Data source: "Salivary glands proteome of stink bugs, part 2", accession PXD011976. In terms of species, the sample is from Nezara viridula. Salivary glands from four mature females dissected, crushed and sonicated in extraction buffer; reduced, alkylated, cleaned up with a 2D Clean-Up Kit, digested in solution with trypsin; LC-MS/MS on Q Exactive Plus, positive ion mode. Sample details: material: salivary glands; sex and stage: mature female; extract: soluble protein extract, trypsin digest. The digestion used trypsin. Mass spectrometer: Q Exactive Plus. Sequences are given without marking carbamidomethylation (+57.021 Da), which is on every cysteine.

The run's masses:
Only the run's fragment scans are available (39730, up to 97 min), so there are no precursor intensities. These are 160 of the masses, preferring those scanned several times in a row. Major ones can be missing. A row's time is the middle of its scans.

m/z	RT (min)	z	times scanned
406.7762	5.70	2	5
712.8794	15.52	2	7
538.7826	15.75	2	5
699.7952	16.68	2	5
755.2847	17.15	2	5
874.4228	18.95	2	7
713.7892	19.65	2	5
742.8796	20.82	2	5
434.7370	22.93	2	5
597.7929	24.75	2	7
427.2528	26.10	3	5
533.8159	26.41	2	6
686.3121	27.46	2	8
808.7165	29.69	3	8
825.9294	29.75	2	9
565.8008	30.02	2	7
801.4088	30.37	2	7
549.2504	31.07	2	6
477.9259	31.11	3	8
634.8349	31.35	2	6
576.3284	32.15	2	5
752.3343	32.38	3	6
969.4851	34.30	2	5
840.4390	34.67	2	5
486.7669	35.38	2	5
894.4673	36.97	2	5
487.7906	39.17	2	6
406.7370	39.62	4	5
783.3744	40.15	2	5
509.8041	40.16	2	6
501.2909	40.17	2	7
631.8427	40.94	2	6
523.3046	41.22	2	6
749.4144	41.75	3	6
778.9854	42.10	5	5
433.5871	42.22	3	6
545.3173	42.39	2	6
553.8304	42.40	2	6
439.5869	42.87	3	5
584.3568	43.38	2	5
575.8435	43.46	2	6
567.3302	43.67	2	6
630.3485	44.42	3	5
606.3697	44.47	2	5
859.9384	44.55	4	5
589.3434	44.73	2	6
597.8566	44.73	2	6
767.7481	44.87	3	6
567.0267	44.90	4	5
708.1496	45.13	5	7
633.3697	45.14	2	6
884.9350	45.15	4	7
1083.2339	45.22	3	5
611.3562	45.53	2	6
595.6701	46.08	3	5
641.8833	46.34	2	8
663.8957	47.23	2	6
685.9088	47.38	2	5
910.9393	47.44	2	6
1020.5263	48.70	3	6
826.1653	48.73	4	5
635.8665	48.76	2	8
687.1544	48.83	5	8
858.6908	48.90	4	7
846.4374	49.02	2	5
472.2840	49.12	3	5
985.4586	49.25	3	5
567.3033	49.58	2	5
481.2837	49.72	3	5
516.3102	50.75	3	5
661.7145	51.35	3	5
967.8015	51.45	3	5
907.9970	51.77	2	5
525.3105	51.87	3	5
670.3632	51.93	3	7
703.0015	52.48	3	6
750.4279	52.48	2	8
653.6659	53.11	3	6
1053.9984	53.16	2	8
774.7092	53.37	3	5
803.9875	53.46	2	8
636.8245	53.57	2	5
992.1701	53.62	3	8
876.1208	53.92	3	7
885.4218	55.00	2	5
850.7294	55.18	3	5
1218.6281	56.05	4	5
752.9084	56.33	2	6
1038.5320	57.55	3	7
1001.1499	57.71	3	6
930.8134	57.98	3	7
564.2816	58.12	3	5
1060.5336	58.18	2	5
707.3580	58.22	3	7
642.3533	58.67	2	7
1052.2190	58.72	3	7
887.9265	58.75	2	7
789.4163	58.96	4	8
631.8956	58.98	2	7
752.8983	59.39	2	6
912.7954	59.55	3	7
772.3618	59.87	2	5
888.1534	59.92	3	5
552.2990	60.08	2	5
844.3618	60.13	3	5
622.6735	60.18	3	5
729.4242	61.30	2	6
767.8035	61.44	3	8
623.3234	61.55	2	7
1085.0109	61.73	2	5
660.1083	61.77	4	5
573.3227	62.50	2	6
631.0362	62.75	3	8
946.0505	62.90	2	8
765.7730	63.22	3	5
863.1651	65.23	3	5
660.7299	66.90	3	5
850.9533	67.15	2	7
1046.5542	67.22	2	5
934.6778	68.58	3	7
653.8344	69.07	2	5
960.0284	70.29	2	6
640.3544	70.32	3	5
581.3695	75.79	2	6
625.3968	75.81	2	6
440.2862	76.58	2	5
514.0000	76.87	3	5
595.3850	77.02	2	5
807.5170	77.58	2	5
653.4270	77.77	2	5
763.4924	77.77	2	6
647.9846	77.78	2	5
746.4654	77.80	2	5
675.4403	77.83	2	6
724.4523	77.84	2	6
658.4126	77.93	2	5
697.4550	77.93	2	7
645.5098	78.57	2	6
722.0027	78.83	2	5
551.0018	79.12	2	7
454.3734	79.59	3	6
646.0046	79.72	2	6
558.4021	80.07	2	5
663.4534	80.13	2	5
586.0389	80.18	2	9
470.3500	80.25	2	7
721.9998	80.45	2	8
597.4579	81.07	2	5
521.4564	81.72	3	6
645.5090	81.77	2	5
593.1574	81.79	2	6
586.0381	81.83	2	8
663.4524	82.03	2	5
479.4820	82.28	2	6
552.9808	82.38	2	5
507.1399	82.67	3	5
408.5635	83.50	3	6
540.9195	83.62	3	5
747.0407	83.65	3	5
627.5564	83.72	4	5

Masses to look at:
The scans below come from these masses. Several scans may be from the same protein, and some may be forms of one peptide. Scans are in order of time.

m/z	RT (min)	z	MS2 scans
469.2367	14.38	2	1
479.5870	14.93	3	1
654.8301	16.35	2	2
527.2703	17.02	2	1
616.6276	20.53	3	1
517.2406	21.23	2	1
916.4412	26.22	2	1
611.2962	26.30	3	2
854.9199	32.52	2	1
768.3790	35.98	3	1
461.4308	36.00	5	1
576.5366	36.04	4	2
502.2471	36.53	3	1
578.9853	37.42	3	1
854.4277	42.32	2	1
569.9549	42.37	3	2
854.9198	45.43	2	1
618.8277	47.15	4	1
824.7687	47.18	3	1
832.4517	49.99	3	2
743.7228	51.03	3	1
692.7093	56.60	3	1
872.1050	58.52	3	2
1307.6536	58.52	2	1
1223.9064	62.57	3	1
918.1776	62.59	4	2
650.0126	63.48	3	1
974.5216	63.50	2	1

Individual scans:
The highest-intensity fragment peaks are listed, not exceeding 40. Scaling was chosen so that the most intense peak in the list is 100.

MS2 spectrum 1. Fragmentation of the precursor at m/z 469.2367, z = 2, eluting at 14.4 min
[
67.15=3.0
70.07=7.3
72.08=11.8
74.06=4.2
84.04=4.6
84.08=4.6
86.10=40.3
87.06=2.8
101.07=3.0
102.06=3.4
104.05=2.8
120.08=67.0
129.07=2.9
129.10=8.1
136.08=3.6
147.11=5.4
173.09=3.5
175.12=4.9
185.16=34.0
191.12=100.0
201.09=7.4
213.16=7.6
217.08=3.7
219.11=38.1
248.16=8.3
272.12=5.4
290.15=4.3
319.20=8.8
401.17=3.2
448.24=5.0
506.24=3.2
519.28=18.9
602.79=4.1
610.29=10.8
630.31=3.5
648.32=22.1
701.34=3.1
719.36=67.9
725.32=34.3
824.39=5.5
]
Plausible peptides:
* AFAEAEATK, 99%
From: transketolase (NEZAVI_LOCUS4462, A0A9P0EC84)
Fragment ions:
mz,ion
74.06,T immonium
84.04,E-H2O immonium
84.08,K-NH3 immonium
102.06,E immonium
120.08,F immonium
129.10,y_1-H2O
147.11,y_1
173.09,AT internal
191.12,a_2
201.09,AE internal
219.11,b_2
248.16,y_2
272.12,AEA internal
290.15,b_3
319.20,y_3
401.17,AEAE internal
448.24,y_4
519.28,y_5
630.31,y_6-H2O
648.32,y_6
701.34,y_7-H2O
719.36,y_7

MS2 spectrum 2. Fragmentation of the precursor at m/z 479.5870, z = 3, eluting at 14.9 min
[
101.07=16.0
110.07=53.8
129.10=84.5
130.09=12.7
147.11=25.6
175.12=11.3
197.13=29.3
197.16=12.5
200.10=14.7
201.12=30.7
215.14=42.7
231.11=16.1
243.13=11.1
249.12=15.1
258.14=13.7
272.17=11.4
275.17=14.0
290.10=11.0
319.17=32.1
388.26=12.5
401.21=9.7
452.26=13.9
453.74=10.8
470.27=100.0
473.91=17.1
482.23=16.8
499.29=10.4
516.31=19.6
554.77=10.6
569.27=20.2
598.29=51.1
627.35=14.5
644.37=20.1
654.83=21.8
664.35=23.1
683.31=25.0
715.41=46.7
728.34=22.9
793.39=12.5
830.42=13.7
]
Plausible peptides:
* KLSSDLEGHPTPR, 99%
From: transketolase (NEZAVI_LOCUS4462, A0A9P0EC84)
Fragment ions:
mz,ion
110.07,H immonium
175.12,y_1
201.12,LS internal
272.17,y_2
290.10,SSD internal
452.26,y_4-H2O
453.74,y_8^2
470.27,y_4
473.91,parent-NH3^3
554.77,y_10^2
598.29,y_11^2
654.83,y_12^2
664.35,y_6
793.39,y_7
830.42,b_8
Another precursor seems to contribute: ELAQQIQK (2+), giving y_1 147.11, b_2 243.13, y_2 275.17, y_3 388.26, y_4 516.31, y_5 644.37, y_6 715.41

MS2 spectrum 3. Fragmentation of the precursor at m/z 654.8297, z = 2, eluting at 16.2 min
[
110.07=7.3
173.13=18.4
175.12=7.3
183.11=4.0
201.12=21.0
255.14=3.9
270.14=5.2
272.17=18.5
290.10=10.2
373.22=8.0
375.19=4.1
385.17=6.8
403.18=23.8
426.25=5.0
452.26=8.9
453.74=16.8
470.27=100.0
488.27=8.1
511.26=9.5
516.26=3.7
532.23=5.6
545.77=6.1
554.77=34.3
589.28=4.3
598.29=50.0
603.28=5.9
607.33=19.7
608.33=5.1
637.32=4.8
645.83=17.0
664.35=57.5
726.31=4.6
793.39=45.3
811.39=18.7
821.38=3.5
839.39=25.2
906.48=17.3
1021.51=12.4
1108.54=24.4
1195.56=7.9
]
Compared with scan 2, the neutral mass is about 128.09 Da lighter. The peaks in common include scan 2's y_1, y_2, y_4, y_6, y_7, y_8^2, y_10^2 and y_11^2.
Plausible peptides:
* LSSDLEGHPTPR, 99%
From: transketolase (NEZAVI_LOCUS4462, A0A9P0EC84)
Fragment ions:
mz,ion
110.07,H immonium
173.13,a_2
175.12,y_1
183.11,b_2-H2O
201.12,b_2
255.14,y_2-NH3
270.14,b_3-H2O
272.17,y_2
290.10,SSD internal
373.22,y_3
375.19,a_4
385.17,b_4-H2O
403.18,b_4
452.26,y_4-H2O
453.74,y_8^2
470.27,y_4
488.27,a_5
511.26,y_9^2
516.26,b_5
545.77,y_10-H2O^2
554.77,y_10^2
589.28,y_11-H2O^2
598.29,y_11^2
607.33,y_5
645.83,parent-H2O^2
664.35,y_6
793.39,y_7
811.39,a_8
821.38,b_8-H2O
839.39,b_8
906.48,y_8
1021.51,y_9
1108.54,y_10
1195.56,y_11

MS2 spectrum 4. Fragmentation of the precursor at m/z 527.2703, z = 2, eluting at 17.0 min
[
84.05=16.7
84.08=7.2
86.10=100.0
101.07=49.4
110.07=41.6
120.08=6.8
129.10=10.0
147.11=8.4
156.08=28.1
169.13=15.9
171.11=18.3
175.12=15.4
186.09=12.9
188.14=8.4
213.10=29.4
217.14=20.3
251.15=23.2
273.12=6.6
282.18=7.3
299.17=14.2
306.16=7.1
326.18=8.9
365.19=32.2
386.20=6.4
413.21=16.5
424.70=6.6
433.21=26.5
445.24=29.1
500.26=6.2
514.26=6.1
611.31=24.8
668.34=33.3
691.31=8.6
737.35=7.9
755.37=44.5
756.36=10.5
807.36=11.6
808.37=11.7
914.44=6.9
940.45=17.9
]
Plausible peptides:
* LGQSGPTSLGH, 99%
From: transketolase (NEZAVI_LOCUS4462, A0A9P0EC84)
Fragment ions:
mz,ion
84.05,Q-NH3 immonium
86.10,L/I immonium
101.07,Q immonium
110.07,H immonium
156.08,y_1
171.11,b_2
186.09,GQ internal
213.10,y_2
273.12,GQS internal
299.17,b_3
306.16,y_6^2
326.18,y_3
386.20,b_4
413.21,y_4
433.21,y_9-H2O^2
514.26,y_5
611.31,y_6
668.34,y_7
755.37,y_8
940.45,y_10

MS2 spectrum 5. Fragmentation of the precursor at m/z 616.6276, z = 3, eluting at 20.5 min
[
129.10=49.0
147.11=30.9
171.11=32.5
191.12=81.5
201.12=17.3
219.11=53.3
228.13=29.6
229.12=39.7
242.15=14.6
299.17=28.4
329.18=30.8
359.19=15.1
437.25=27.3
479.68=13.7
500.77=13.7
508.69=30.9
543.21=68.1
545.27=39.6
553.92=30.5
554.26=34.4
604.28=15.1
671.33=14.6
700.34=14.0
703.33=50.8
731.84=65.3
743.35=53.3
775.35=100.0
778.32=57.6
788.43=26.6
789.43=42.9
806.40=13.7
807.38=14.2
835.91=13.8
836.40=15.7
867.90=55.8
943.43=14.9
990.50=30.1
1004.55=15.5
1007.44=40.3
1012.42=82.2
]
Relative to scan 4, the neutral mass is about 794.33 Da heavier. Shared peaks include that scan's b_2 and b_3. Moved by the same mass, divided by the ion's charge: scan 4's y_2 to 1007.44 (y_8 here), y_6^2 to 703.33 (y_12^2 here).
Plausible peptides:
* LGQSGPTSLGHNM[Oxidation]DVYR, 99%
From: transketolase (NEZAVI_LOCUS4462, A0A9P0EC84)
Fragment ions:
mz,ion
171.11,b_2
299.17,b_3
359.19,TSLG internal
437.25,y_3
604.28,y_10^2
671.33,y_12-CH4SO^2
703.33,y_12^2
731.84,y_13^2
775.35,y_14^2
867.90,y_16^2
943.43,y_8-CH4SO
1007.44,y_8

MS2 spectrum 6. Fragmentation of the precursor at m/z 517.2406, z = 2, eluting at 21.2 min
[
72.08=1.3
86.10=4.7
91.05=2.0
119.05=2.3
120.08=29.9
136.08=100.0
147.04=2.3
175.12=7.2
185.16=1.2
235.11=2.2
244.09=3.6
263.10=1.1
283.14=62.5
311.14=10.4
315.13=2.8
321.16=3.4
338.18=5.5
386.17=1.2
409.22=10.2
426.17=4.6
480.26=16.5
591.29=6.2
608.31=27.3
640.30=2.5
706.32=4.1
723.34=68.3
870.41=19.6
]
Plausible peptides:
* YFDQAAYR, 99%
From: transketolase (NEZAVI_LOCUS4462, A0A9P0EC84)
Fragment ions:
mz,ion
120.08,F immonium
136.08,Y immonium
175.12,y_1
235.11,AY internal
244.09,DQ internal
263.10,FD internal
283.14,a_2
311.14,b_2
315.13,DQA internal
321.16,y_2-NH3
338.18,y_2
386.17,DQAA internal
409.22,y_3
426.17,b_3
480.26,y_4
591.29,y_5-NH3
608.31,y_5
706.32,y_6-NH3
723.34,y_6
870.41,y_7

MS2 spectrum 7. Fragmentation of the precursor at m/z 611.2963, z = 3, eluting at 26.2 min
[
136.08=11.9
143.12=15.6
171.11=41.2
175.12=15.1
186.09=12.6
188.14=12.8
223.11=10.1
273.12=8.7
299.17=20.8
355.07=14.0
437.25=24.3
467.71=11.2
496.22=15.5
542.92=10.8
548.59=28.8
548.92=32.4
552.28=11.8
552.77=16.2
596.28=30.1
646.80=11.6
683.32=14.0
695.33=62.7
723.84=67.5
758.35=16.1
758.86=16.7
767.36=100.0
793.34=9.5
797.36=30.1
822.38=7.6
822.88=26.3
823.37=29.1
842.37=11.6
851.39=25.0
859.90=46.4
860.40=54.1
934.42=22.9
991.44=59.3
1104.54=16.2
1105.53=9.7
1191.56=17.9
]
Compared with scan 5, this peptide measures about 15.99 Da lighter. Shared peaks include that scan's b_2, b_3 and y_3. Moved by the same mass, divided by the ion's charge: that scan's y_8 to 991.44, y_10^2 to 596.28, y_12^2 to 695.33, y_13^2 to 723.84, y_14^2 to 767.36.
Plausible peptides:
* LGQSGPTSLGHNMDVYR, 99%
From: transketolase (NEZAVI_LOCUS4462, A0A9P0EC84)
Fragment ions:
mz,ion
136.08,Y immonium
143.12,a_2
171.11,b_2
175.12,y_1
186.09,GQ internal
273.12,GQS internal
299.17,b_3
437.25,y_3
467.71,y_7^2
496.22,y_8^2
552.28,y_4
552.77,y_9^2
596.28,y_10^2
646.80,y_11^2
683.32,y_5
695.33,y_12^2
723.84,y_13^2
758.35,y_14-H2O^2
758.86,y_14-H2O^2 13C
767.36,y_14^2
797.36,y_6
822.38,y_15-H2O^2
822.88,y_15-NH3^2
851.39,y_16-NH3^2
859.90,y_16^2
860.40,y_16^2 13C
934.42,y_7
991.44,y_8
1191.56,y_10

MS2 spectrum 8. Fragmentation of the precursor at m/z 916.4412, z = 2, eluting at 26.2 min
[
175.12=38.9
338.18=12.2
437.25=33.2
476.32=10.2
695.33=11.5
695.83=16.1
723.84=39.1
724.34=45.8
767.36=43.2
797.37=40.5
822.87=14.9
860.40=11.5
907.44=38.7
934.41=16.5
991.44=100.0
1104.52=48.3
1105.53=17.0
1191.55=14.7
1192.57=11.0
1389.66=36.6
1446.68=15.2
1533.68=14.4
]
The same neutral mass as scan 7, in a different charge state and at about the same time. Recurring here: that scan's y_3, y_6, y_7, y_8, y_10, y_12^2, y_13^2 and y_14^2.
Plausible peptides:
* LGQSGPTSLGHNMDVYR, 99%
From: transketolase (NEZAVI_LOCUS4462, A0A9P0EC84)
Fragment ions:
mz,ion
175.12,y_1
338.18,y_2
437.25,y_3
695.33,y_12^2
695.83,y_12^2 13C
723.84,y_13^2
724.34,y_13^2 13C
767.36,y_14^2
797.37,y_6
822.87,y_15-NH3^2
907.44,parent-H2O^2
934.41,y_7
991.44,y_8
1104.52,y_9
1191.55,y_10
1389.66,y_12
1446.68,y_13
1533.68,y_14

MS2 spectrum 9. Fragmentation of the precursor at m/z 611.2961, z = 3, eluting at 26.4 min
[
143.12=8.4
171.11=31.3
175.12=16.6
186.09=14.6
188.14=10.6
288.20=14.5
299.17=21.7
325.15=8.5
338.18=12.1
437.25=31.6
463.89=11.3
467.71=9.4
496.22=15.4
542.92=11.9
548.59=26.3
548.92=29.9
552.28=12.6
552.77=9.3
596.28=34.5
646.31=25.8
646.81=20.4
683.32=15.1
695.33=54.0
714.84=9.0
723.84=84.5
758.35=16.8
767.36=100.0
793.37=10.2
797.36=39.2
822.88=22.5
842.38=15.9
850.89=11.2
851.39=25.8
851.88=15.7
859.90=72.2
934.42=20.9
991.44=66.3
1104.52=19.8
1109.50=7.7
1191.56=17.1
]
The same precursor as scan 7 and at about the same time. Recurring here: that scan's y_9^2, y_10, y_10^2, y_11^2, y_12^2, y_13^2, y_14^2 and y_16^2.
Plausible peptides:
* LGQSGPTSLGHNMDVYR, 99%
From: transketolase (NEZAVI_LOCUS4462, A0A9P0EC84)
Fragment ions:
mz,ion
143.12,a_2
171.11,b_2
175.12,y_1
186.09,GQ internal
299.17,b_3
338.18,y_2
437.25,y_3
467.71,y_7^2
496.22,y_8^2
552.28,y_4
552.77,y_9^2
596.28,y_10^2
646.81,y_11^2
683.32,y_5
695.33,y_12^2
714.84,y_13-H2O^2
723.84,y_13^2
758.35,y_14-H2O^2
767.36,y_14^2
797.36,y_6
822.88,y_15-NH3^2
850.89,y_16-H2O^2
851.39,y_16-NH3^2
859.90,y_16^2
934.42,y_7
991.44,y_8
1104.52,y_9
1191.56,y_10

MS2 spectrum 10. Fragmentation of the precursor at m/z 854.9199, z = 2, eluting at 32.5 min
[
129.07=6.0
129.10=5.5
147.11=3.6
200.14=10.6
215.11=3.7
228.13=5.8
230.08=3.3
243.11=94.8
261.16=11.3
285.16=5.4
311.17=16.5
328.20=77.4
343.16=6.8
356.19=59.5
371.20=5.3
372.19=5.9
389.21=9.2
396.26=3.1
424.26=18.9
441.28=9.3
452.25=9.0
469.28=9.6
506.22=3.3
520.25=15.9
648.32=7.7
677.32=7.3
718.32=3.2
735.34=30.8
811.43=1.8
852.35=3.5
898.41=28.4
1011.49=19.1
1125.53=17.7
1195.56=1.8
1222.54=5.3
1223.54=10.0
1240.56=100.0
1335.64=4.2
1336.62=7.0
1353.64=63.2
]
Plausible peptides:
* AGNIIN[Deamidated]NLYSQMQNK, 95%
From: transketolase (NEZAVI_LOCUS4462, A0A9P0EC84)
Fragment ions:
mz,ion
129.07,b_2
129.10,y_1-H2O
147.11,y_1
200.14,NI-CO internal
215.11,a_3
228.13,NI internal
230.08,N[Deamidated]N internal
243.11,b_3
261.16,y_2
285.16,GNI internal
328.20,a_4
343.16,IN[Deamidated]N internal
356.19,b_4
371.20,y_3-H2O
372.19,y_3-NH3
389.21,y_3
441.28,a_5
452.25,b_5-NH3
469.28,b_5
506.22,N[Deamidated]NLY internal
520.25,y_4
648.32,y_5
677.32,y_11^2
718.32,y_6-NH3
735.34,y_6
811.43,b_8
898.41,y_7
1011.49,y_8
1125.53,y_9
1222.54,y_10-H2O
1223.54,y_10-NH3
1240.56,y_10
1335.64,y_11-H2O
1336.62,y_11-NH3
1353.64,y_11

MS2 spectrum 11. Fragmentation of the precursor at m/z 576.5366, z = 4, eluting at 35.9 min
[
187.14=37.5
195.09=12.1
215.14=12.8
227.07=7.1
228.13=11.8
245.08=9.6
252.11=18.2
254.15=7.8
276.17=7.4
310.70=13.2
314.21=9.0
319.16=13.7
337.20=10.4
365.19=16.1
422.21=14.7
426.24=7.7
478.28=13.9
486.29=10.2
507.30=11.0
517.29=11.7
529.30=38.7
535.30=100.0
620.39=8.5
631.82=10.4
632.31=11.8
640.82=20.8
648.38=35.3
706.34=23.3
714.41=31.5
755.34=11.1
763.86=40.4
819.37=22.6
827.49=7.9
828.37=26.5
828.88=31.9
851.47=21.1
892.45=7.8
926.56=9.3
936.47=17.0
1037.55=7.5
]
Plausible peptides:
* GHGLIGIEDMENWHGKPLGDK, 99%
From: transketolase (NEZAVI_LOCUS4462, A0A9P0EC84)
Fragment ions:
mz,ion
195.09,b_2
227.07,ED-H2O internal
245.08,ED internal
252.11,b_3
319.16,y_3
337.20,a_4
365.19,b_4
426.24,y_8^2
478.28,b_5
507.30,a_6
517.29,b_6-H2O
529.30,y_5
535.30,b_6
620.39,a_7
631.82,y_11-H2O^2
632.31,y_11-H2O^2 13C
640.82,y_11^2
648.38,b_7
706.34,y_12^2
714.41,y_7
755.34,y_13-NH3^2
763.86,y_13^2
819.37,y_14-H2O^2
828.37,y_14^2
828.88,y_14^2 13C
851.47,y_8
892.45,b_9
1037.55,y_9

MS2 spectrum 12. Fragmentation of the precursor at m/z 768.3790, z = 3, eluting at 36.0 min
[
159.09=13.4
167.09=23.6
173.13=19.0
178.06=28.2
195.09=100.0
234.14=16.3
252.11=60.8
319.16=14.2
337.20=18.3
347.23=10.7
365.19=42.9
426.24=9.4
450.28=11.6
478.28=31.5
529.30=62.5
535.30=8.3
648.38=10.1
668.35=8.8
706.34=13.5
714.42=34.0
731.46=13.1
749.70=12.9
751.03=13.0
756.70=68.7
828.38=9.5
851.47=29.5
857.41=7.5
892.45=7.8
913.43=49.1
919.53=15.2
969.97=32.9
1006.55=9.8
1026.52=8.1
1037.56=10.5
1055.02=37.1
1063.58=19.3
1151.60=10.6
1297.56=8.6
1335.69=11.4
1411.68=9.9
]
The same neutral mass as scan 11, at another charge and at about the same time. Recurring here: scan 11's y_3, y_5, y_7, y_8, y_8^2, y_9, y_12^2 and y_14^2.
Plausible peptides:
* GHGLIGIEDMENWHGKPLGDK, 99%
From: transketolase (NEZAVI_LOCUS4462, A0A9P0EC84)
Fragment ions:
mz,ion
159.09,W immonium
167.09,a_2
195.09,b_2
252.11,b_3
319.16,y_3
337.20,a_4
365.19,b_4
426.24,y_8^2
450.28,a_5
478.28,b_5
529.30,y_5
535.30,b_6
648.38,b_7
706.34,y_12^2
714.42,y_7
828.38,y_14^2
851.47,y_8
892.45,b_9
913.43,y_16^2
969.97,y_17^2
1026.52,y_18^2
1037.56,y_9
1055.02,y_19^2
1151.60,y_10
1411.68,y_12

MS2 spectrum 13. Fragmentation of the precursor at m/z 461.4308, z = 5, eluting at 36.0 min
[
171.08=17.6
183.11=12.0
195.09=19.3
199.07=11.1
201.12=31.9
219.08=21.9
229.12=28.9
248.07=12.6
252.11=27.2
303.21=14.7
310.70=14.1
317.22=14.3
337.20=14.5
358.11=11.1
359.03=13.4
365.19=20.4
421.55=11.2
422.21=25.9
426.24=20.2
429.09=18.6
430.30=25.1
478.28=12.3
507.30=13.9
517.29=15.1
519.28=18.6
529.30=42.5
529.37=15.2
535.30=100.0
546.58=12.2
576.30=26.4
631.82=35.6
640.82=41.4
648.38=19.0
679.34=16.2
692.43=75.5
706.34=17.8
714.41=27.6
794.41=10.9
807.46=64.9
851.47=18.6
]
The same neutral mass as scan 11, at another charge and at about the same time. The peaks in common include that scan's b_6, b_7, y_5, y_7, y_8, y_8^2, y_11^2 and y_12^2.
Plausible peptides:
* GHGLIGIEDMENWHGKPLGDK, 99%
From: transketolase (NEZAVI_LOCUS4462, A0A9P0EC84)
Fragment ions:
mz,ion
195.09,b_2
252.11,b_3
337.20,a_4
365.19,b_4
426.24,y_8^2
478.28,b_5
507.30,a_6
517.29,b_6-H2O
519.28,y_9^2
529.30,y_5
535.30,b_6
576.30,y_10^2
631.82,y_11-H2O^2
640.82,y_11^2
648.38,b_7
706.34,y_12^2
714.41,y_7
851.47,y_8
Another precursor seems to contribute: LDYVLGLK (2+), giving b_2 229.12, y_3 317.22, y_4 430.30, y_5 529.37, y_6 692.43, y_7 807.46

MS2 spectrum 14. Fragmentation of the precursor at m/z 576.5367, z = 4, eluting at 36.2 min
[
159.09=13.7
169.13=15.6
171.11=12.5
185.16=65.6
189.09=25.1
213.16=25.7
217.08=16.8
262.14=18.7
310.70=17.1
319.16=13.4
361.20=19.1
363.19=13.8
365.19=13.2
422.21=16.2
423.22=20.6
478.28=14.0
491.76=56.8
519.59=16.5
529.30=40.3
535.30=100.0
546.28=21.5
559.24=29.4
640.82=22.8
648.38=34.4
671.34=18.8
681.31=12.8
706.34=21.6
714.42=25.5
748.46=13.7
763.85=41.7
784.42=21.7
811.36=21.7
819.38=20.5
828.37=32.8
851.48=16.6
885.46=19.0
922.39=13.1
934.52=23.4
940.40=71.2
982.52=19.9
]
The same neutral mass as scan 13, in a different charge state and at about the same time. Recurring here: scan 13's b_5, b_6, b_7, y_5, y_7, y_8, y_11^2 and y_12^2.
Plausible peptides:
* GHGLIGIEDMENWHGKPLGDK, 99%
From: transketolase (NEZAVI_LOCUS4462, A0A9P0EC84)
Fragment ions:
mz,ion
159.09,W immonium
171.11,GL internal
262.14,y_2
319.16,y_3
365.19,b_4
478.28,b_5
529.30,y_5
535.30,b_6
640.82,y_11^2
648.38,b_7
706.34,y_12^2
714.42,y_7
763.85,y_13^2
819.38,y_14-H2O^2
828.37,y_14^2
851.48,y_8

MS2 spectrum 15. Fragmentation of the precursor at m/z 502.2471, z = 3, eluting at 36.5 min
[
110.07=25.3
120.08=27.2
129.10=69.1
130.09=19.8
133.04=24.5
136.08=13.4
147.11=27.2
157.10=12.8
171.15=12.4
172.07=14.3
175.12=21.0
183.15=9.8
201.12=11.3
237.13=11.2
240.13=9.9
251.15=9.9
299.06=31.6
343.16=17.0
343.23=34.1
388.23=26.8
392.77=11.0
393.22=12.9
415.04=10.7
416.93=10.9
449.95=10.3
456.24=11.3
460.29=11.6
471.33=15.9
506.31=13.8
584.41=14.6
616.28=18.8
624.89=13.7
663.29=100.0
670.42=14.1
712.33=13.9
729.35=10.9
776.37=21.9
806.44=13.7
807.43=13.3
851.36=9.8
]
Plausible peptides:
* LDNLCIICDVNR, 95%
From: transketolase (NEZAVI_LOCUS4462, A0A9P0EC84)
Fragment ions:
mz,ion
133.04,C(cam) immonium
175.12,y_1
201.12,a_2
343.16,b_3
388.23,y_3
456.24,b_4
616.28,b_5
663.29,y_5
712.33,b_6-NH3
729.35,b_6
776.37,y_6
Another precursor seems to contribute: GVVHIVDSLIKPVK (3+), giving y_1 147.11, b_2 157.10, y_3 343.23, b_4 393.22, y_4 471.33, b_5 506.31, y_5 584.41, b_8 807.43

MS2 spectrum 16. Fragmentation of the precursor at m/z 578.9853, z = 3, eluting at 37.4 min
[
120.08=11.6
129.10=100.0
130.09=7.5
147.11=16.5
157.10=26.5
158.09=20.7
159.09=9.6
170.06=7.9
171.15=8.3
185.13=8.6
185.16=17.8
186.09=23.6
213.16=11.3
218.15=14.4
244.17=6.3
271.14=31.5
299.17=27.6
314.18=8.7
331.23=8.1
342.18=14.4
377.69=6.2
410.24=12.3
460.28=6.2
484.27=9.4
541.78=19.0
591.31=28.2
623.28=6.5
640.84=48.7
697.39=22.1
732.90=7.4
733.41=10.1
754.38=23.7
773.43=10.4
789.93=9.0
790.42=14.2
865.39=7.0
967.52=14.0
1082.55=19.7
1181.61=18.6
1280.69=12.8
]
Plausible peptides:
* GVNAIVVDGHDVVELAK, 99%
From: transketolase (NEZAVI_LOCUS4462, A0A9P0EC84)
Fragment ions:
mz,ion
129.10,a_2
130.09,y_1-NH3
147.11,y_1
157.10,b_2
158.09,NA-CO internal
185.13,AI internal
185.16,IV-CO internal
186.09,NA internal
213.16,IV internal
218.15,y_2
271.14,b_3
299.17,NAI internal
314.18,a_4
331.23,y_3
342.18,b_4
460.28,y_4
484.27,y_9^2
541.78,y_10^2
591.31,y_11^2
640.84,y_12^2
697.39,y_13^2
732.90,y_14^2
773.43,y_7
789.93,y_15^2
967.52,y_9
1082.55,y_10
1181.61,y_11
1280.69,y_12

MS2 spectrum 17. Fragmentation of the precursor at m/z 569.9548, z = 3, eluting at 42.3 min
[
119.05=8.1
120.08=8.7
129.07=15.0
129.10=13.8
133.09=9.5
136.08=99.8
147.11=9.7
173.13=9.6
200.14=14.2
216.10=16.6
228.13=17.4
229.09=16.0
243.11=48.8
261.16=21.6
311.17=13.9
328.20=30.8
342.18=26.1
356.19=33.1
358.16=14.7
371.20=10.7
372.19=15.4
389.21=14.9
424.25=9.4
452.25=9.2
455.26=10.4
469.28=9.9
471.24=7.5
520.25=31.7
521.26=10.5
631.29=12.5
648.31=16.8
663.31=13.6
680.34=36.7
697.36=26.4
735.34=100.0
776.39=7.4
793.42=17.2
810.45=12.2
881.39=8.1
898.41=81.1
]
Against scan 10, this peptide measures about 0.98 Da lighter. Recurring here: that scan's b_5, y_1, y_2, y_3, y_4, y_5, y_6 and y_7. Moved by the same mass: scan 10's b_8 to 810.45.
Plausible peptides:
* AGNIINNLYSQMQNK, 99%
From: transketolase (NEZAVI_LOCUS4462, A0A9P0EC84)
Fragment ions:
mz,ion
129.07,b_2
129.10,y_1-H2O
136.08,Y immonium
147.11,y_1
200.14,NI-CO internal
216.10,SQ internal
228.13,NI internal
229.09,NN internal
243.11,b_3
261.16,y_2
328.20,a_4
342.18,INN internal
356.19,b_4
371.20,y_3-H2O
372.19,y_3-NH3
389.21,y_3
452.25,b_5-NH3
455.26,NIIN internal
469.28,b_5
520.25,y_4
631.29,y_5-NH3
648.31,y_5
680.34,b_7-NH3
697.36,b_7
735.34,y_6
793.42,b_8-NH3
810.45,b_8
898.41,y_7

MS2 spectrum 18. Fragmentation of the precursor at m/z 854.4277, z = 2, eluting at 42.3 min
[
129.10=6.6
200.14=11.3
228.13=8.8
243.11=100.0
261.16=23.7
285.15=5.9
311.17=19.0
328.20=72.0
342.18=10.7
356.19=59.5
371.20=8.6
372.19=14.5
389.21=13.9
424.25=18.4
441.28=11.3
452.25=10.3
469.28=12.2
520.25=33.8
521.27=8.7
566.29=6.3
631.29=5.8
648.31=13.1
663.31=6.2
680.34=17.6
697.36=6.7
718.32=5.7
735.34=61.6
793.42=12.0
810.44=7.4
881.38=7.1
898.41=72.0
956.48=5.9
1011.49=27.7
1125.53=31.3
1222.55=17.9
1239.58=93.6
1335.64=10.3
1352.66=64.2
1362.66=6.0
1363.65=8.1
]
The same neutral mass as scan 17, at another charge and at about the same time. The peaks in common include scan 17's b_7, b_8, y_2, y_3, y_4, y_5, y_6 and y_7.
Plausible peptides:
* AGNIINNLYSQMQNK, 99%
From: transketolase (NEZAVI_LOCUS4462, A0A9P0EC84)
Fragment ions:
mz,ion
129.10,y_1-H2O
200.14,NI-CO internal
228.13,NI internal
243.11,b_3
261.16,y_2
285.15,GNI internal
328.20,a_4
342.18,INN internal
356.19,b_4
371.20,y_3-H2O
372.19,y_3-NH3
389.21,y_3
441.28,a_5
452.25,b_5-NH3
469.28,b_5
520.25,y_4
566.29,b_6-NH3
631.29,y_5-NH3
648.31,y_5
680.34,b_7-NH3
697.36,b_7
718.32,y_6-NH3
735.34,y_6
793.42,b_8-NH3
810.44,b_8
881.38,y_7-NH3
898.41,y_7
956.48,b_9-NH3
1011.49,y_8
1125.53,y_9
1222.55,y_10-NH3
1239.58,y_10
1335.64,y_11-NH3
1352.66,y_11

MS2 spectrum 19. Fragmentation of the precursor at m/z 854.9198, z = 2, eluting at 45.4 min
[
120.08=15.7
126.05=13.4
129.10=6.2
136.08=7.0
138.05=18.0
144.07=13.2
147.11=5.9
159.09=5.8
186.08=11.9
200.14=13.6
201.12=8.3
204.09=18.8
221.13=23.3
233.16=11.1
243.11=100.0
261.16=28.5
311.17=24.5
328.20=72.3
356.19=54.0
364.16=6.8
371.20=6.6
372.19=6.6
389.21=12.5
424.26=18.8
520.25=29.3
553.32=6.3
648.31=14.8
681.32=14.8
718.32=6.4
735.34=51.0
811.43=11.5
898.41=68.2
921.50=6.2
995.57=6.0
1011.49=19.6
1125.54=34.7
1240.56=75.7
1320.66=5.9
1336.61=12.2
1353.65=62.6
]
Same precursor as scan 10, but 13 min later. Recurring here: scan 10's y_4, y_5, y_6, y_7, y_8, y_9, y_10 and y_11.
Plausible peptides:
* AGNIIN[Deamidated]NLYSQMQNK, 95%
From: transketolase (NEZAVI_LOCUS4462, A0A9P0EC84)
Fragment ions:
mz,ion
129.10,y_1-H2O
136.08,Y immonium
147.11,y_1
243.11,b_3
261.16,y_2
328.20,a_4
356.19,b_4
371.20,y_3-H2O
372.19,y_3-NH3
389.21,y_3
520.25,y_4
648.31,y_5
681.32,b_7-NH3
718.32,y_6-NH3
735.34,y_6
811.43,b_8
898.41,y_7
1011.49,y_8
1125.54,y_9
1240.56,y_10
1336.61,y_11-NH3
1353.65,y_11

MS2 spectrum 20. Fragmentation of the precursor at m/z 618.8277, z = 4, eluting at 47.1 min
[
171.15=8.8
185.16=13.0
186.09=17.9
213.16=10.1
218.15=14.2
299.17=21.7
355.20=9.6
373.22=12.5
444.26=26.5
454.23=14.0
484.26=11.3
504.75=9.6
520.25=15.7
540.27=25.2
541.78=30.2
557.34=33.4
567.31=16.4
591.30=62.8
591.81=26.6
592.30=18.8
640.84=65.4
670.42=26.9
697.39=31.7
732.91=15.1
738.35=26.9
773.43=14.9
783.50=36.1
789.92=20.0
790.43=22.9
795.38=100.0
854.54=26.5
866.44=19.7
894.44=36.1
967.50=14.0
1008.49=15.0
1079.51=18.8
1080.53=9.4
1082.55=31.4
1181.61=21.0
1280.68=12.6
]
Compared with scan 16, this peptide measures about 737.35 Da heavier. Recurring here: that scan's y_10, y_10^2, y_11, y_12, y_12^2, y_13^2, y_14^2 and y_15^2. Moved by the same mass: scan 16's b_2 to 894.44 (b_8 here), b_3 to 1008.49 (b_9 here).
Plausible peptides:
* SRFEAFGVNAIVVDGHDVVELAK, 99%
From: transketolase (NEZAVI_LOCUS4462, A0A9P0EC84)
Fragment ions:
mz,ion
185.16,IV-CO internal
186.09,NA internal
213.16,IV internal
218.15,y_2
299.17,NAI internal
484.26,y_9^2
520.25,b_4
540.27,b_10^2
541.78,y_10^2
640.84,y_12^2
697.39,y_13^2
732.91,y_14^2
738.35,b_6
773.43,y_7
789.92,y_15^2
790.43,y_15^2 13C
795.38,b_7
866.44,a_8
894.44,b_8
1008.49,b_9
1082.55,y_10
1181.61,y_11
1280.68,y_12
Another precursor seems to contribute: DGPIALILAPTR (2+), giving y_3 373.22, y_4 444.26, b_5 454.23, y_5 557.34, b_6 567.31, y_6 670.42, y_7 783.50, y_8 854.54

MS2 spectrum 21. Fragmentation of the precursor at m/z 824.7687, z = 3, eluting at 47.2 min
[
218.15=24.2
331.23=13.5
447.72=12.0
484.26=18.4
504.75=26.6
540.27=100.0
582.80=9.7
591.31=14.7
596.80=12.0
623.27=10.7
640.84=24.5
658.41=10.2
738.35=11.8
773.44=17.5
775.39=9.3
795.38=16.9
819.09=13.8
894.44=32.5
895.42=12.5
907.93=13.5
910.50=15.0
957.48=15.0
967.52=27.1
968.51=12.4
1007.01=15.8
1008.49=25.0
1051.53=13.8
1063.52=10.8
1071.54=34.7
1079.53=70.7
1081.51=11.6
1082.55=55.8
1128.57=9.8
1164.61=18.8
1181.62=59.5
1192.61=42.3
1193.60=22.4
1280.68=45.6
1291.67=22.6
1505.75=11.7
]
Same neutral mass as scan 20, at another charge and at about the same time. Shared peaks include scan 20's b_10^2, y_2, y_7, y_9^2, y_10, y_11, y_12 and y_12^2.
Plausible peptides:
* SRFEAFGVNAIVVDGHDVVELAK, 99%
From: transketolase (NEZAVI_LOCUS4462, A0A9P0EC84)
Fragment ions:
mz,ion
218.15,y_2
331.23,y_3
447.72,b_8^2
484.26,y_9^2
504.75,b_9^2
540.27,b_10^2
582.80,y_11-NH3^2
591.31,y_11^2
596.80,b_11^2
640.84,y_12^2
658.41,y_6
738.35,b_6
773.44,y_7
795.38,b_7
819.09,parent-NH3^3
894.44,b_8
907.93,b_17^2
910.50,y_8
957.48,b_18^2
967.52,y_9
968.51,y_19-NH3^2
1007.01,b_19^2
1008.49,b_9
1051.53,a_10
1071.54,b_20^2
1079.53,b_10
1082.55,y_10
1164.61,y_11-NH3
1181.62,y_11
1192.61,b_11
1280.68,y_12
1291.67,b_12
1505.75,b_14

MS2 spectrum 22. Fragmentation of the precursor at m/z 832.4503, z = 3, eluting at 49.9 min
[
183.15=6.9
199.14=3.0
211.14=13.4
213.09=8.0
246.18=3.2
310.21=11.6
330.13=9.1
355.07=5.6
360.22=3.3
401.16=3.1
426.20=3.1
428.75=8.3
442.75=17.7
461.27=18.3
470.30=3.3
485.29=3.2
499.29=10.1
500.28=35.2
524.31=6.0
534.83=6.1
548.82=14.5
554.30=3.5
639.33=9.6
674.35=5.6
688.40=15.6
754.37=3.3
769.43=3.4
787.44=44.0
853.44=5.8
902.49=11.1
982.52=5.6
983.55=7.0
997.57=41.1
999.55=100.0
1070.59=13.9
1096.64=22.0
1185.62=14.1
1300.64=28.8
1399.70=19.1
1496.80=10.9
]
Plausible peptides:
* GPYKLDIPLVVDDAPDVNITNVK, 99%
From: transketolase (NEZAVI_LOCUS4462, A0A9P0EC84)
Fragment ions:
mz,ion
183.15,IP-CO internal
199.14,VV internal
211.14,IP internal
213.09,PD internal
246.18,y_2
310.21,PLV internal
330.13,VDD internal
360.22,y_3
401.16,VDDA internal
426.20,PDVN internal
442.75,b_8^2
461.27,y_4
470.30,KLDI internal
499.29,b_9^2
500.28,y_9^2
524.31,PLVVD internal
548.82,b_10^2
639.33,PLVVDD internal
674.35,b_6
688.40,y_6
769.43,b_7-H2O
787.44,b_7
902.49,y_8
982.52,y_9-NH3
997.57,b_9
999.55,y_9
1070.59,y_10
1096.64,b_10
1185.62,y_11
1300.64,y_12
1399.70,y_13
1496.80,b_14

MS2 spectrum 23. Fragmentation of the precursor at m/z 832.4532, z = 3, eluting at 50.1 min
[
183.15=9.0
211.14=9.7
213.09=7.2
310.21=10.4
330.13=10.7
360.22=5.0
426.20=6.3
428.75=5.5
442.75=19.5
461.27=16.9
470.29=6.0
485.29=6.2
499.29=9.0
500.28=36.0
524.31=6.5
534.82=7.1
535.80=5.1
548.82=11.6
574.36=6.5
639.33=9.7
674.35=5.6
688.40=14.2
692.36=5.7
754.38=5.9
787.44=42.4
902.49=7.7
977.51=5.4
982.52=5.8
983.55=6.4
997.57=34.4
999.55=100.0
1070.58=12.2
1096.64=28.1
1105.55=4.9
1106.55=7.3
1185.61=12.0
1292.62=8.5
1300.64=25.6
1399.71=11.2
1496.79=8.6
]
Same precursor as scan 22 and at about the same time. Recurring here: that scan's y_6, y_8, y_9, y_9^2, y_10, y_11, y_12 and y_13.
Plausible peptides:
* GPYKLDIPLVVDDAPDVNITNVK, 99%
From: transketolase (NEZAVI_LOCUS4462, A0A9P0EC84)
Fragment ions:
mz,ion
183.15,IP-CO internal
211.14,IP internal
213.09,PD internal
310.21,PLV internal
330.13,VDD internal
360.22,y_3
426.20,PDVN internal
442.75,b_8^2
461.27,y_4
470.29,KLDI internal
499.29,b_9^2
500.28,y_9^2
524.31,PLVVD internal
535.80,y_10^2
548.82,b_10^2
574.36,y_5
639.33,PLVVDD internal
674.35,b_6
688.40,y_6
787.44,b_7
902.49,y_8
982.52,y_9-NH3
997.57,b_9
999.55,y_9
1070.58,y_10
1096.64,b_10
1185.61,y_11
1300.64,y_12
1399.71,y_13
1496.79,b_14

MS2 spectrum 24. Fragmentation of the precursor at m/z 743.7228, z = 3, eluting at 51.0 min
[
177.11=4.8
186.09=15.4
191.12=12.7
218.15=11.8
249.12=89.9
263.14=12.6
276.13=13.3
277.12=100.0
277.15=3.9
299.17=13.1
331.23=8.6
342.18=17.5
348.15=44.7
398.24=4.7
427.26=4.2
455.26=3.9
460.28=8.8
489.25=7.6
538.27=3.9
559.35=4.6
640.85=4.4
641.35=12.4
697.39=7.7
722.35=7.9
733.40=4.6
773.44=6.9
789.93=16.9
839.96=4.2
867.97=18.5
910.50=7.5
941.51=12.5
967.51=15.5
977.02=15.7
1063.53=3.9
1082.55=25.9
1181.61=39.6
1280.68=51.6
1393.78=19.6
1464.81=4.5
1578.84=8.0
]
Against scan 20, this peptide measures about 243.14 Da lighter. Recurring here: scan 20's y_2, y_7, y_10, y_11, y_12, y_12^2, y_13^2 and y_15^2. Shifted by that mass: scan 20's b_4 to 277.12 (b_2 here).
Plausible peptides:
* FEAFGVNAIVVDGHDVVELAK, 99%
From: transketolase (NEZAVI_LOCUS4462, A0A9P0EC84)
Fragment ions:
mz,ion
218.15,y_2
249.12,a_2
276.13,AFG internal
277.12,b_2
299.17,NAI internal
331.23,y_3
342.18,GVNA internal
348.15,b_3
398.24,VNAI internal
460.28,y_4
559.35,y_5
640.85,y_12^2
697.39,y_13^2
773.44,y_7
789.93,y_15^2
867.97,y_17^2
910.50,y_8
941.51,y_18^2
967.51,y_9
977.02,y_19^2
1082.55,y_10
1181.61,y_11
1280.68,y_12
1393.78,y_13
1464.81,y_14
1578.84,y_15

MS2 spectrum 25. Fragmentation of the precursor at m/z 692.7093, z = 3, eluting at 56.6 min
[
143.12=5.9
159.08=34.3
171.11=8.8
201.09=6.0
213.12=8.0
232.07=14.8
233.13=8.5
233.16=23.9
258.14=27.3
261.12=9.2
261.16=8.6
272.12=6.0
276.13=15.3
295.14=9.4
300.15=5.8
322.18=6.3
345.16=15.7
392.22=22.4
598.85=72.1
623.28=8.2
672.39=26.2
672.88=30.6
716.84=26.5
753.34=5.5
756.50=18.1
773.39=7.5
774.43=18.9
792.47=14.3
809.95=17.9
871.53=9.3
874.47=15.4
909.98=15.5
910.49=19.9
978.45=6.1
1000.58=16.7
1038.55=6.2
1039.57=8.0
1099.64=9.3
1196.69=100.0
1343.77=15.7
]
Plausible peptides:
* SAVAEAGFFPVEDLLNLRK, 99%
From: transketolase (NEZAVI_LOCUS4462, A0A9P0EC84)
Fragment ions:
mz,ion
143.12,AV-CO internal
159.08,b_2
171.11,AV internal
201.09,AE internal
258.14,b_3
272.12,AEA internal
276.13,AGF internal
295.14,FF internal
300.15,VAE internal
598.85,y_10^2
672.39,y_11^2
672.88,y_11^2 13C
756.50,y_6
774.43,y_13^2
809.95,y_14^2
871.53,y_7
874.47,y_15^2
909.98,y_16^2
910.49,y_16^2 13C
1000.58,y_8
1038.55,parent^2
1099.64,y_9
1196.69,y_10
1343.77,y_11

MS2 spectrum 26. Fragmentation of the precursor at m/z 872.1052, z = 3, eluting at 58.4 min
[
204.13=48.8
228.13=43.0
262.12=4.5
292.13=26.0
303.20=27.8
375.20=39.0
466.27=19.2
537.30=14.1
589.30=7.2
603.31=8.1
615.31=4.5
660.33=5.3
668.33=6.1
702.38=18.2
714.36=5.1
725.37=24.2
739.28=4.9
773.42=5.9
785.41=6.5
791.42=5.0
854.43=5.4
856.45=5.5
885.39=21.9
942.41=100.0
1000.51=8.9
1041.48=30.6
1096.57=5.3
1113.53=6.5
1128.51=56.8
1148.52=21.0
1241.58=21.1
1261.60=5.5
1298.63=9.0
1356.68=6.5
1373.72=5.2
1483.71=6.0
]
Plausible peptides:
* LNFIDVATGSLGQGLSVGCGMAYVGK, 99%
From: transketolase (NEZAVI_LOCUS4462, A0A9P0EC84)
Fragment ions:
mz,ion
204.13,y_2
228.13,b_2
262.12,NF internal
303.20,y_3
375.20,b_3
466.27,y_4
537.30,y_5
603.31,b_5
668.33,y_6
702.38,b_6
725.37,y_7
773.42,b_7
856.45,b_8-H2O
885.39,y_8
942.41,y_9
1000.51,b_10-H2O
1041.48,y_10
1128.51,y_11
1241.58,y_12
1298.63,y_13
1356.68,b_14-NH3
1373.72,b_14
1483.71,y_15

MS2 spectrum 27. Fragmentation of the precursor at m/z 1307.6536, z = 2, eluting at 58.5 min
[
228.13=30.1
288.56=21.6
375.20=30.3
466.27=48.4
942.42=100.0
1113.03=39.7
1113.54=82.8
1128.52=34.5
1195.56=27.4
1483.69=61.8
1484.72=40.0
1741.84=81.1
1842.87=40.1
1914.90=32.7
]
Same neutral mass as scan 26, at another charge and at about the same time. Shared peaks include scan 26's b_2, b_3, y_4, y_9, y_11 and y_15.
Plausible peptides:
* LNFIDVATGSLGQGLSVGCGMAYVGK, 60%
* none of these, 40%
From: transketolase (NEZAVI_LOCUS4462, A0A9P0EC84), if the peptide is right
Fragment ions:
mz,ion
228.13,b_2
375.20,b_3
466.27,y_4
942.42,y_9
1128.52,y_11
1483.69,y_15

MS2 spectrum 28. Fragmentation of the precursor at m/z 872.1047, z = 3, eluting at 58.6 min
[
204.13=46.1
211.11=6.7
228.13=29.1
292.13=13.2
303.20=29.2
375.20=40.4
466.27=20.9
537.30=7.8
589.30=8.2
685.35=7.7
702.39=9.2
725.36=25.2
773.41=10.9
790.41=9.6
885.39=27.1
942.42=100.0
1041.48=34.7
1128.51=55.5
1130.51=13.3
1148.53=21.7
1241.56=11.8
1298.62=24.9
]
The same precursor as scan 26 and at about the same time. Shared peaks include scan 26's y_4, y_5, y_7, y_8, y_9, y_10, y_11 and y_13.
Plausible peptides:
* LNFIDVATGSLGQGLSVGCGMAYVGK, 99%
From: transketolase (NEZAVI_LOCUS4462, A0A9P0EC84)
Fragment ions:
mz,ion
204.13,y_2
211.11,b_2-NH3
228.13,b_2
303.20,y_3
375.20,b_3
466.27,y_4
537.30,y_5
685.35,b_6-NH3
702.39,b_6
725.36,y_7
773.41,b_7
885.39,y_8
942.42,y_9
1041.48,y_10
1128.51,y_11
1298.62,y_13

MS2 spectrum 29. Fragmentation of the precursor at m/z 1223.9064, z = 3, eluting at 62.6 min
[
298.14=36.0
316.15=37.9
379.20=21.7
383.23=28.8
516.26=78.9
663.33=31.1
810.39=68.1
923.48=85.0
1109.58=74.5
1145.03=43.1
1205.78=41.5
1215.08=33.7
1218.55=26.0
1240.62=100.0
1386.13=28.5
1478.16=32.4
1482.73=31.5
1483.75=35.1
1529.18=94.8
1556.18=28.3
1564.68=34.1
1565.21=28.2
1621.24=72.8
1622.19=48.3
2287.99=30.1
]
Plausible peptides:
* IDSINATNASNSGHPTSCASMAEIMSVLFFHTMK, 90%
From: transketolase (NEZAVI_LOCUS4462, A0A9P0EC84)
Fragment ions:
mz,ion
298.14,b_3-H2O
316.15,b_3
379.20,y_3
516.26,y_4
663.33,y_5
810.39,y_6
923.48,y_7
1109.58,y_9
1240.62,y_10
1478.16,y_27^2
1482.73,y_12
1621.24,y_30^2

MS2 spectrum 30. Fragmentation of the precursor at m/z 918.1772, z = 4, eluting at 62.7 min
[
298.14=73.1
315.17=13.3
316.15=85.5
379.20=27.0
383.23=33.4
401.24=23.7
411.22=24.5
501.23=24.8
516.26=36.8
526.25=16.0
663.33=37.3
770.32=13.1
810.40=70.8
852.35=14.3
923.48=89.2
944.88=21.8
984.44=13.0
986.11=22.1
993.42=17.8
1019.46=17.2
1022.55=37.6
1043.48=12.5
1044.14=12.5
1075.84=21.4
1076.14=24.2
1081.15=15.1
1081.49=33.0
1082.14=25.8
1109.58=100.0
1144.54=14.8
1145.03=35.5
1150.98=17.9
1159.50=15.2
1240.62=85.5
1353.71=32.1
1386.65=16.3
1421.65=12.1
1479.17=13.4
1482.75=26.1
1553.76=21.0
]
The same neutral mass as scan 29, at another charge and at about the same time. Shared peaks include that scan's y_3, y_4, y_5, y_6, y_7, y_9, y_10 and y_12.
Plausible peptides:
* IDSINATNASNSGHPTSCASMAEIMSVLFFHTMK, 90%
From: transketolase (NEZAVI_LOCUS4462, A0A9P0EC84)
Fragment ions:
mz,ion
298.14,b_3-H2O
315.17,SIN internal
316.15,b_3
379.20,y_3
411.22,b_4-H2O
516.26,y_4
526.25,b_5-NH3
663.33,y_5
810.40,y_6
923.48,y_7
984.44,b_20-H2O^2
993.42,b_20^2
1019.46,y_28^3
1022.55,y_8
1081.15,y_30^3
1081.49,y_30^3 13C
1109.58,y_9
1144.54,y_20^2
1145.03,y_20^2 13C
1240.62,y_10
1353.71,y_11
1421.65,b_28-H2O^2
1482.75,y_12

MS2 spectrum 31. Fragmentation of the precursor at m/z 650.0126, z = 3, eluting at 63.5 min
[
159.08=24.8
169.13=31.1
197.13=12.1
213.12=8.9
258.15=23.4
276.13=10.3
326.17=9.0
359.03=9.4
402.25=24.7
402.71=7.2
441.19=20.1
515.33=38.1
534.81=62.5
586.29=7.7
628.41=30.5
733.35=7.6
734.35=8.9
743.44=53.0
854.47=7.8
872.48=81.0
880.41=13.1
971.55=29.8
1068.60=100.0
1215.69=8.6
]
Compared with scan 25, the neutral mass is about 128.09 Da lighter. The peaks in common include that scan's b_2 and b_3. Shifted by that mass: that scan's y_6 to 628.41 (y_5 here), y_7 to 743.44 (y_6 here), y_8 to 872.48 (y_7 here), y_9 to 971.55 (y_8 here), y_10 to 1068.60 (y_9 here).
Plausible peptides:
* SAVAEAGFFPVEDLLNLR, 99%
From: transketolase (NEZAVI_LOCUS4462, A0A9P0EC84)
Fragment ions:
mz,ion
159.08,b_2
169.13,PV-CO internal
197.13,PV internal
258.15,b_3
276.13,AGF internal
326.17,PVE internal
402.25,y_3
515.33,y_4
534.81,y_9^2
586.29,b_7
628.41,y_5
733.35,b_8
743.44,y_6
854.47,y_7-H2O
872.48,y_7
880.41,b_9
971.55,y_8
1068.60,y_9
1215.69,y_10

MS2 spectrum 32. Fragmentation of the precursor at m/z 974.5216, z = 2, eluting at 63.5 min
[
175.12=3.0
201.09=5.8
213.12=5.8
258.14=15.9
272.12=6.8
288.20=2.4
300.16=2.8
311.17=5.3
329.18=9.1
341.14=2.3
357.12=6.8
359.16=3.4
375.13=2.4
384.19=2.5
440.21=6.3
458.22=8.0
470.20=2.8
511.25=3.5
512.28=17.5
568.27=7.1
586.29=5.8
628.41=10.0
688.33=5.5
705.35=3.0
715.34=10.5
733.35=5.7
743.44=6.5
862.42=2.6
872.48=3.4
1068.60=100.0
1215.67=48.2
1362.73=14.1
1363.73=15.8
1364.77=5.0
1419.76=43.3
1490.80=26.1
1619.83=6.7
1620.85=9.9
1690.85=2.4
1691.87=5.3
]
The same neutral mass as scan 31, at another charge and at about the same time. Shared peaks include scan 31's b_3, b_7, b_8, y_5, y_6, y_7, y_9 and y_10.
Plausible peptides:
* SAVAEAGFFPVEDLLNLR, 90%
From: transketolase (NEZAVI_LOCUS4462, A0A9P0EC84)
Fragment ions:
mz,ion
175.12,y_1
201.09,AE internal
258.14,b_3
272.12,AEA internal
288.20,y_2
300.16,VAE internal
311.17,b_4-H2O
329.18,b_4
440.21,b_5-H2O
458.22,b_5
511.25,b_6-H2O
568.27,b_7-H2O
586.29,b_7
628.41,y_5
705.35,a_8
715.34,b_8-H2O
733.35,b_8
743.44,y_6
862.42,b_9-H2O
872.48,y_7
1068.60,y_9
1215.67,y_10
1362.73,y_11
1363.73,y_11 13C
1419.76,y_12
1490.80,y_13
1619.83,y_14
1620.85,y_14 13C

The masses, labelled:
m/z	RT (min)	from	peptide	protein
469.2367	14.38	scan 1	AFAEAEATK	transketolase (A0A9P0EC84)
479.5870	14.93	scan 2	KLSSDLEGHPTPR	transketolase (A0A9P0EC84)
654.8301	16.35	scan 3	LSSDLEGHPTPR	transketolase (A0A9P0EC84)
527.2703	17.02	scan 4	LGQSGPTSLGH	transketolase (A0A9P0EC84)
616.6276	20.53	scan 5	LGQSGPTSLGHNM[Oxidation]DVYR	transketolase (A0A9P0EC84)
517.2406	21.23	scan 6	YFDQAAYR	transketolase (A0A9P0EC84)
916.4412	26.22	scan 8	LGQSGPTSLGHNMDVYR	transketolase (A0A9P0EC84)
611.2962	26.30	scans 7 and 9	LGQSGPTSLGHNMDVYR	transketolase (A0A9P0EC84)
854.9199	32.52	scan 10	AGNIIN[Deamidated]NLYSQMQNK	transketolase (A0A9P0EC84)
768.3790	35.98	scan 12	GHGLIGIEDMENWHGKPLGDK	transketolase (A0A9P0EC84)
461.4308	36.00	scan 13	GHGLIGIEDMENWHGKPLGDK	transketolase (A0A9P0EC84)
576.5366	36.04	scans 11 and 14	GHGLIGIEDMENWHGKPLGDK	transketolase (A0A9P0EC84)
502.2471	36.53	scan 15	LDNLCIICDVNR	transketolase (A0A9P0EC84)
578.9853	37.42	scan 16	GVNAIVVDGHDVVELAK	transketolase (A0A9P0EC84)
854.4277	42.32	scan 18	AGNIINNLYSQMQNK	transketolase (A0A9P0EC84)
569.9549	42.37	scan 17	AGNIINNLYSQMQNK	transketolase (A0A9P0EC84)
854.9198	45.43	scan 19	AGNIIN[Deamidated]NLYSQMQNK	transketolase (A0A9P0EC84)
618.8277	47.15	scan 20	SRFEAFGVNAIVVDGHDVVELAK	transketolase (A0A9P0EC84)
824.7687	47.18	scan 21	SRFEAFGVNAIVVDGHDVVELAK	transketolase (A0A9P0EC84)
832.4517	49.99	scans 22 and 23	GPYKLDIPLVVDDAPDVNITNVK	transketolase (A0A9P0EC84)
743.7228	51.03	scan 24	FEAFGVNAIVVDGHDVVELAK	transketolase (A0A9P0EC84)
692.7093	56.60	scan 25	SAVAEAGFFPVEDLLNLRK	transketolase (A0A9P0EC84)
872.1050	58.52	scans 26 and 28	LNFIDVATGSLGQGLSVGCGMAYVGK	transketolase (A0A9P0EC84)
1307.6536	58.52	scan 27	LNFIDVATGSLGQGLSVGCGMAYVGK (uncertain)	transketolase (A0A9P0EC84), if the peptide is right
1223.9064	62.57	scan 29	IDSINATNASNSGHPTSCASMAEIMSVLFFHTMK	transketolase (A0A9P0EC84)
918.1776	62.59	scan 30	IDSINATNASNSGHPTSCASMAEIMSVLFFHTMK	transketolase (A0A9P0EC84)
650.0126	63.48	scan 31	SAVAEAGFFPVEDLLNLR	transketolase (A0A9P0EC84)
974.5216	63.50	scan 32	SAVAEAGFFPVEDLLNLR	transketolase (A0A9P0EC84)

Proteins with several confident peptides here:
- Scans 1, 2, 3, 4, 5, 6, 7, 8, 9, 10, 11, 12, 13, 14, 15, 16, 17, 18, 19, 20, 21, 22, 23, 24, 25, 26, 28, 29, 30, 31 and 32: 17 peptides of transketolase (NEZAVI_LOCUS4462, A0A9P0EC84). These scans cover residues 20-53, 80-144, 171-231 and 244-302 of its 621 residues. Scan 27 may belong here too.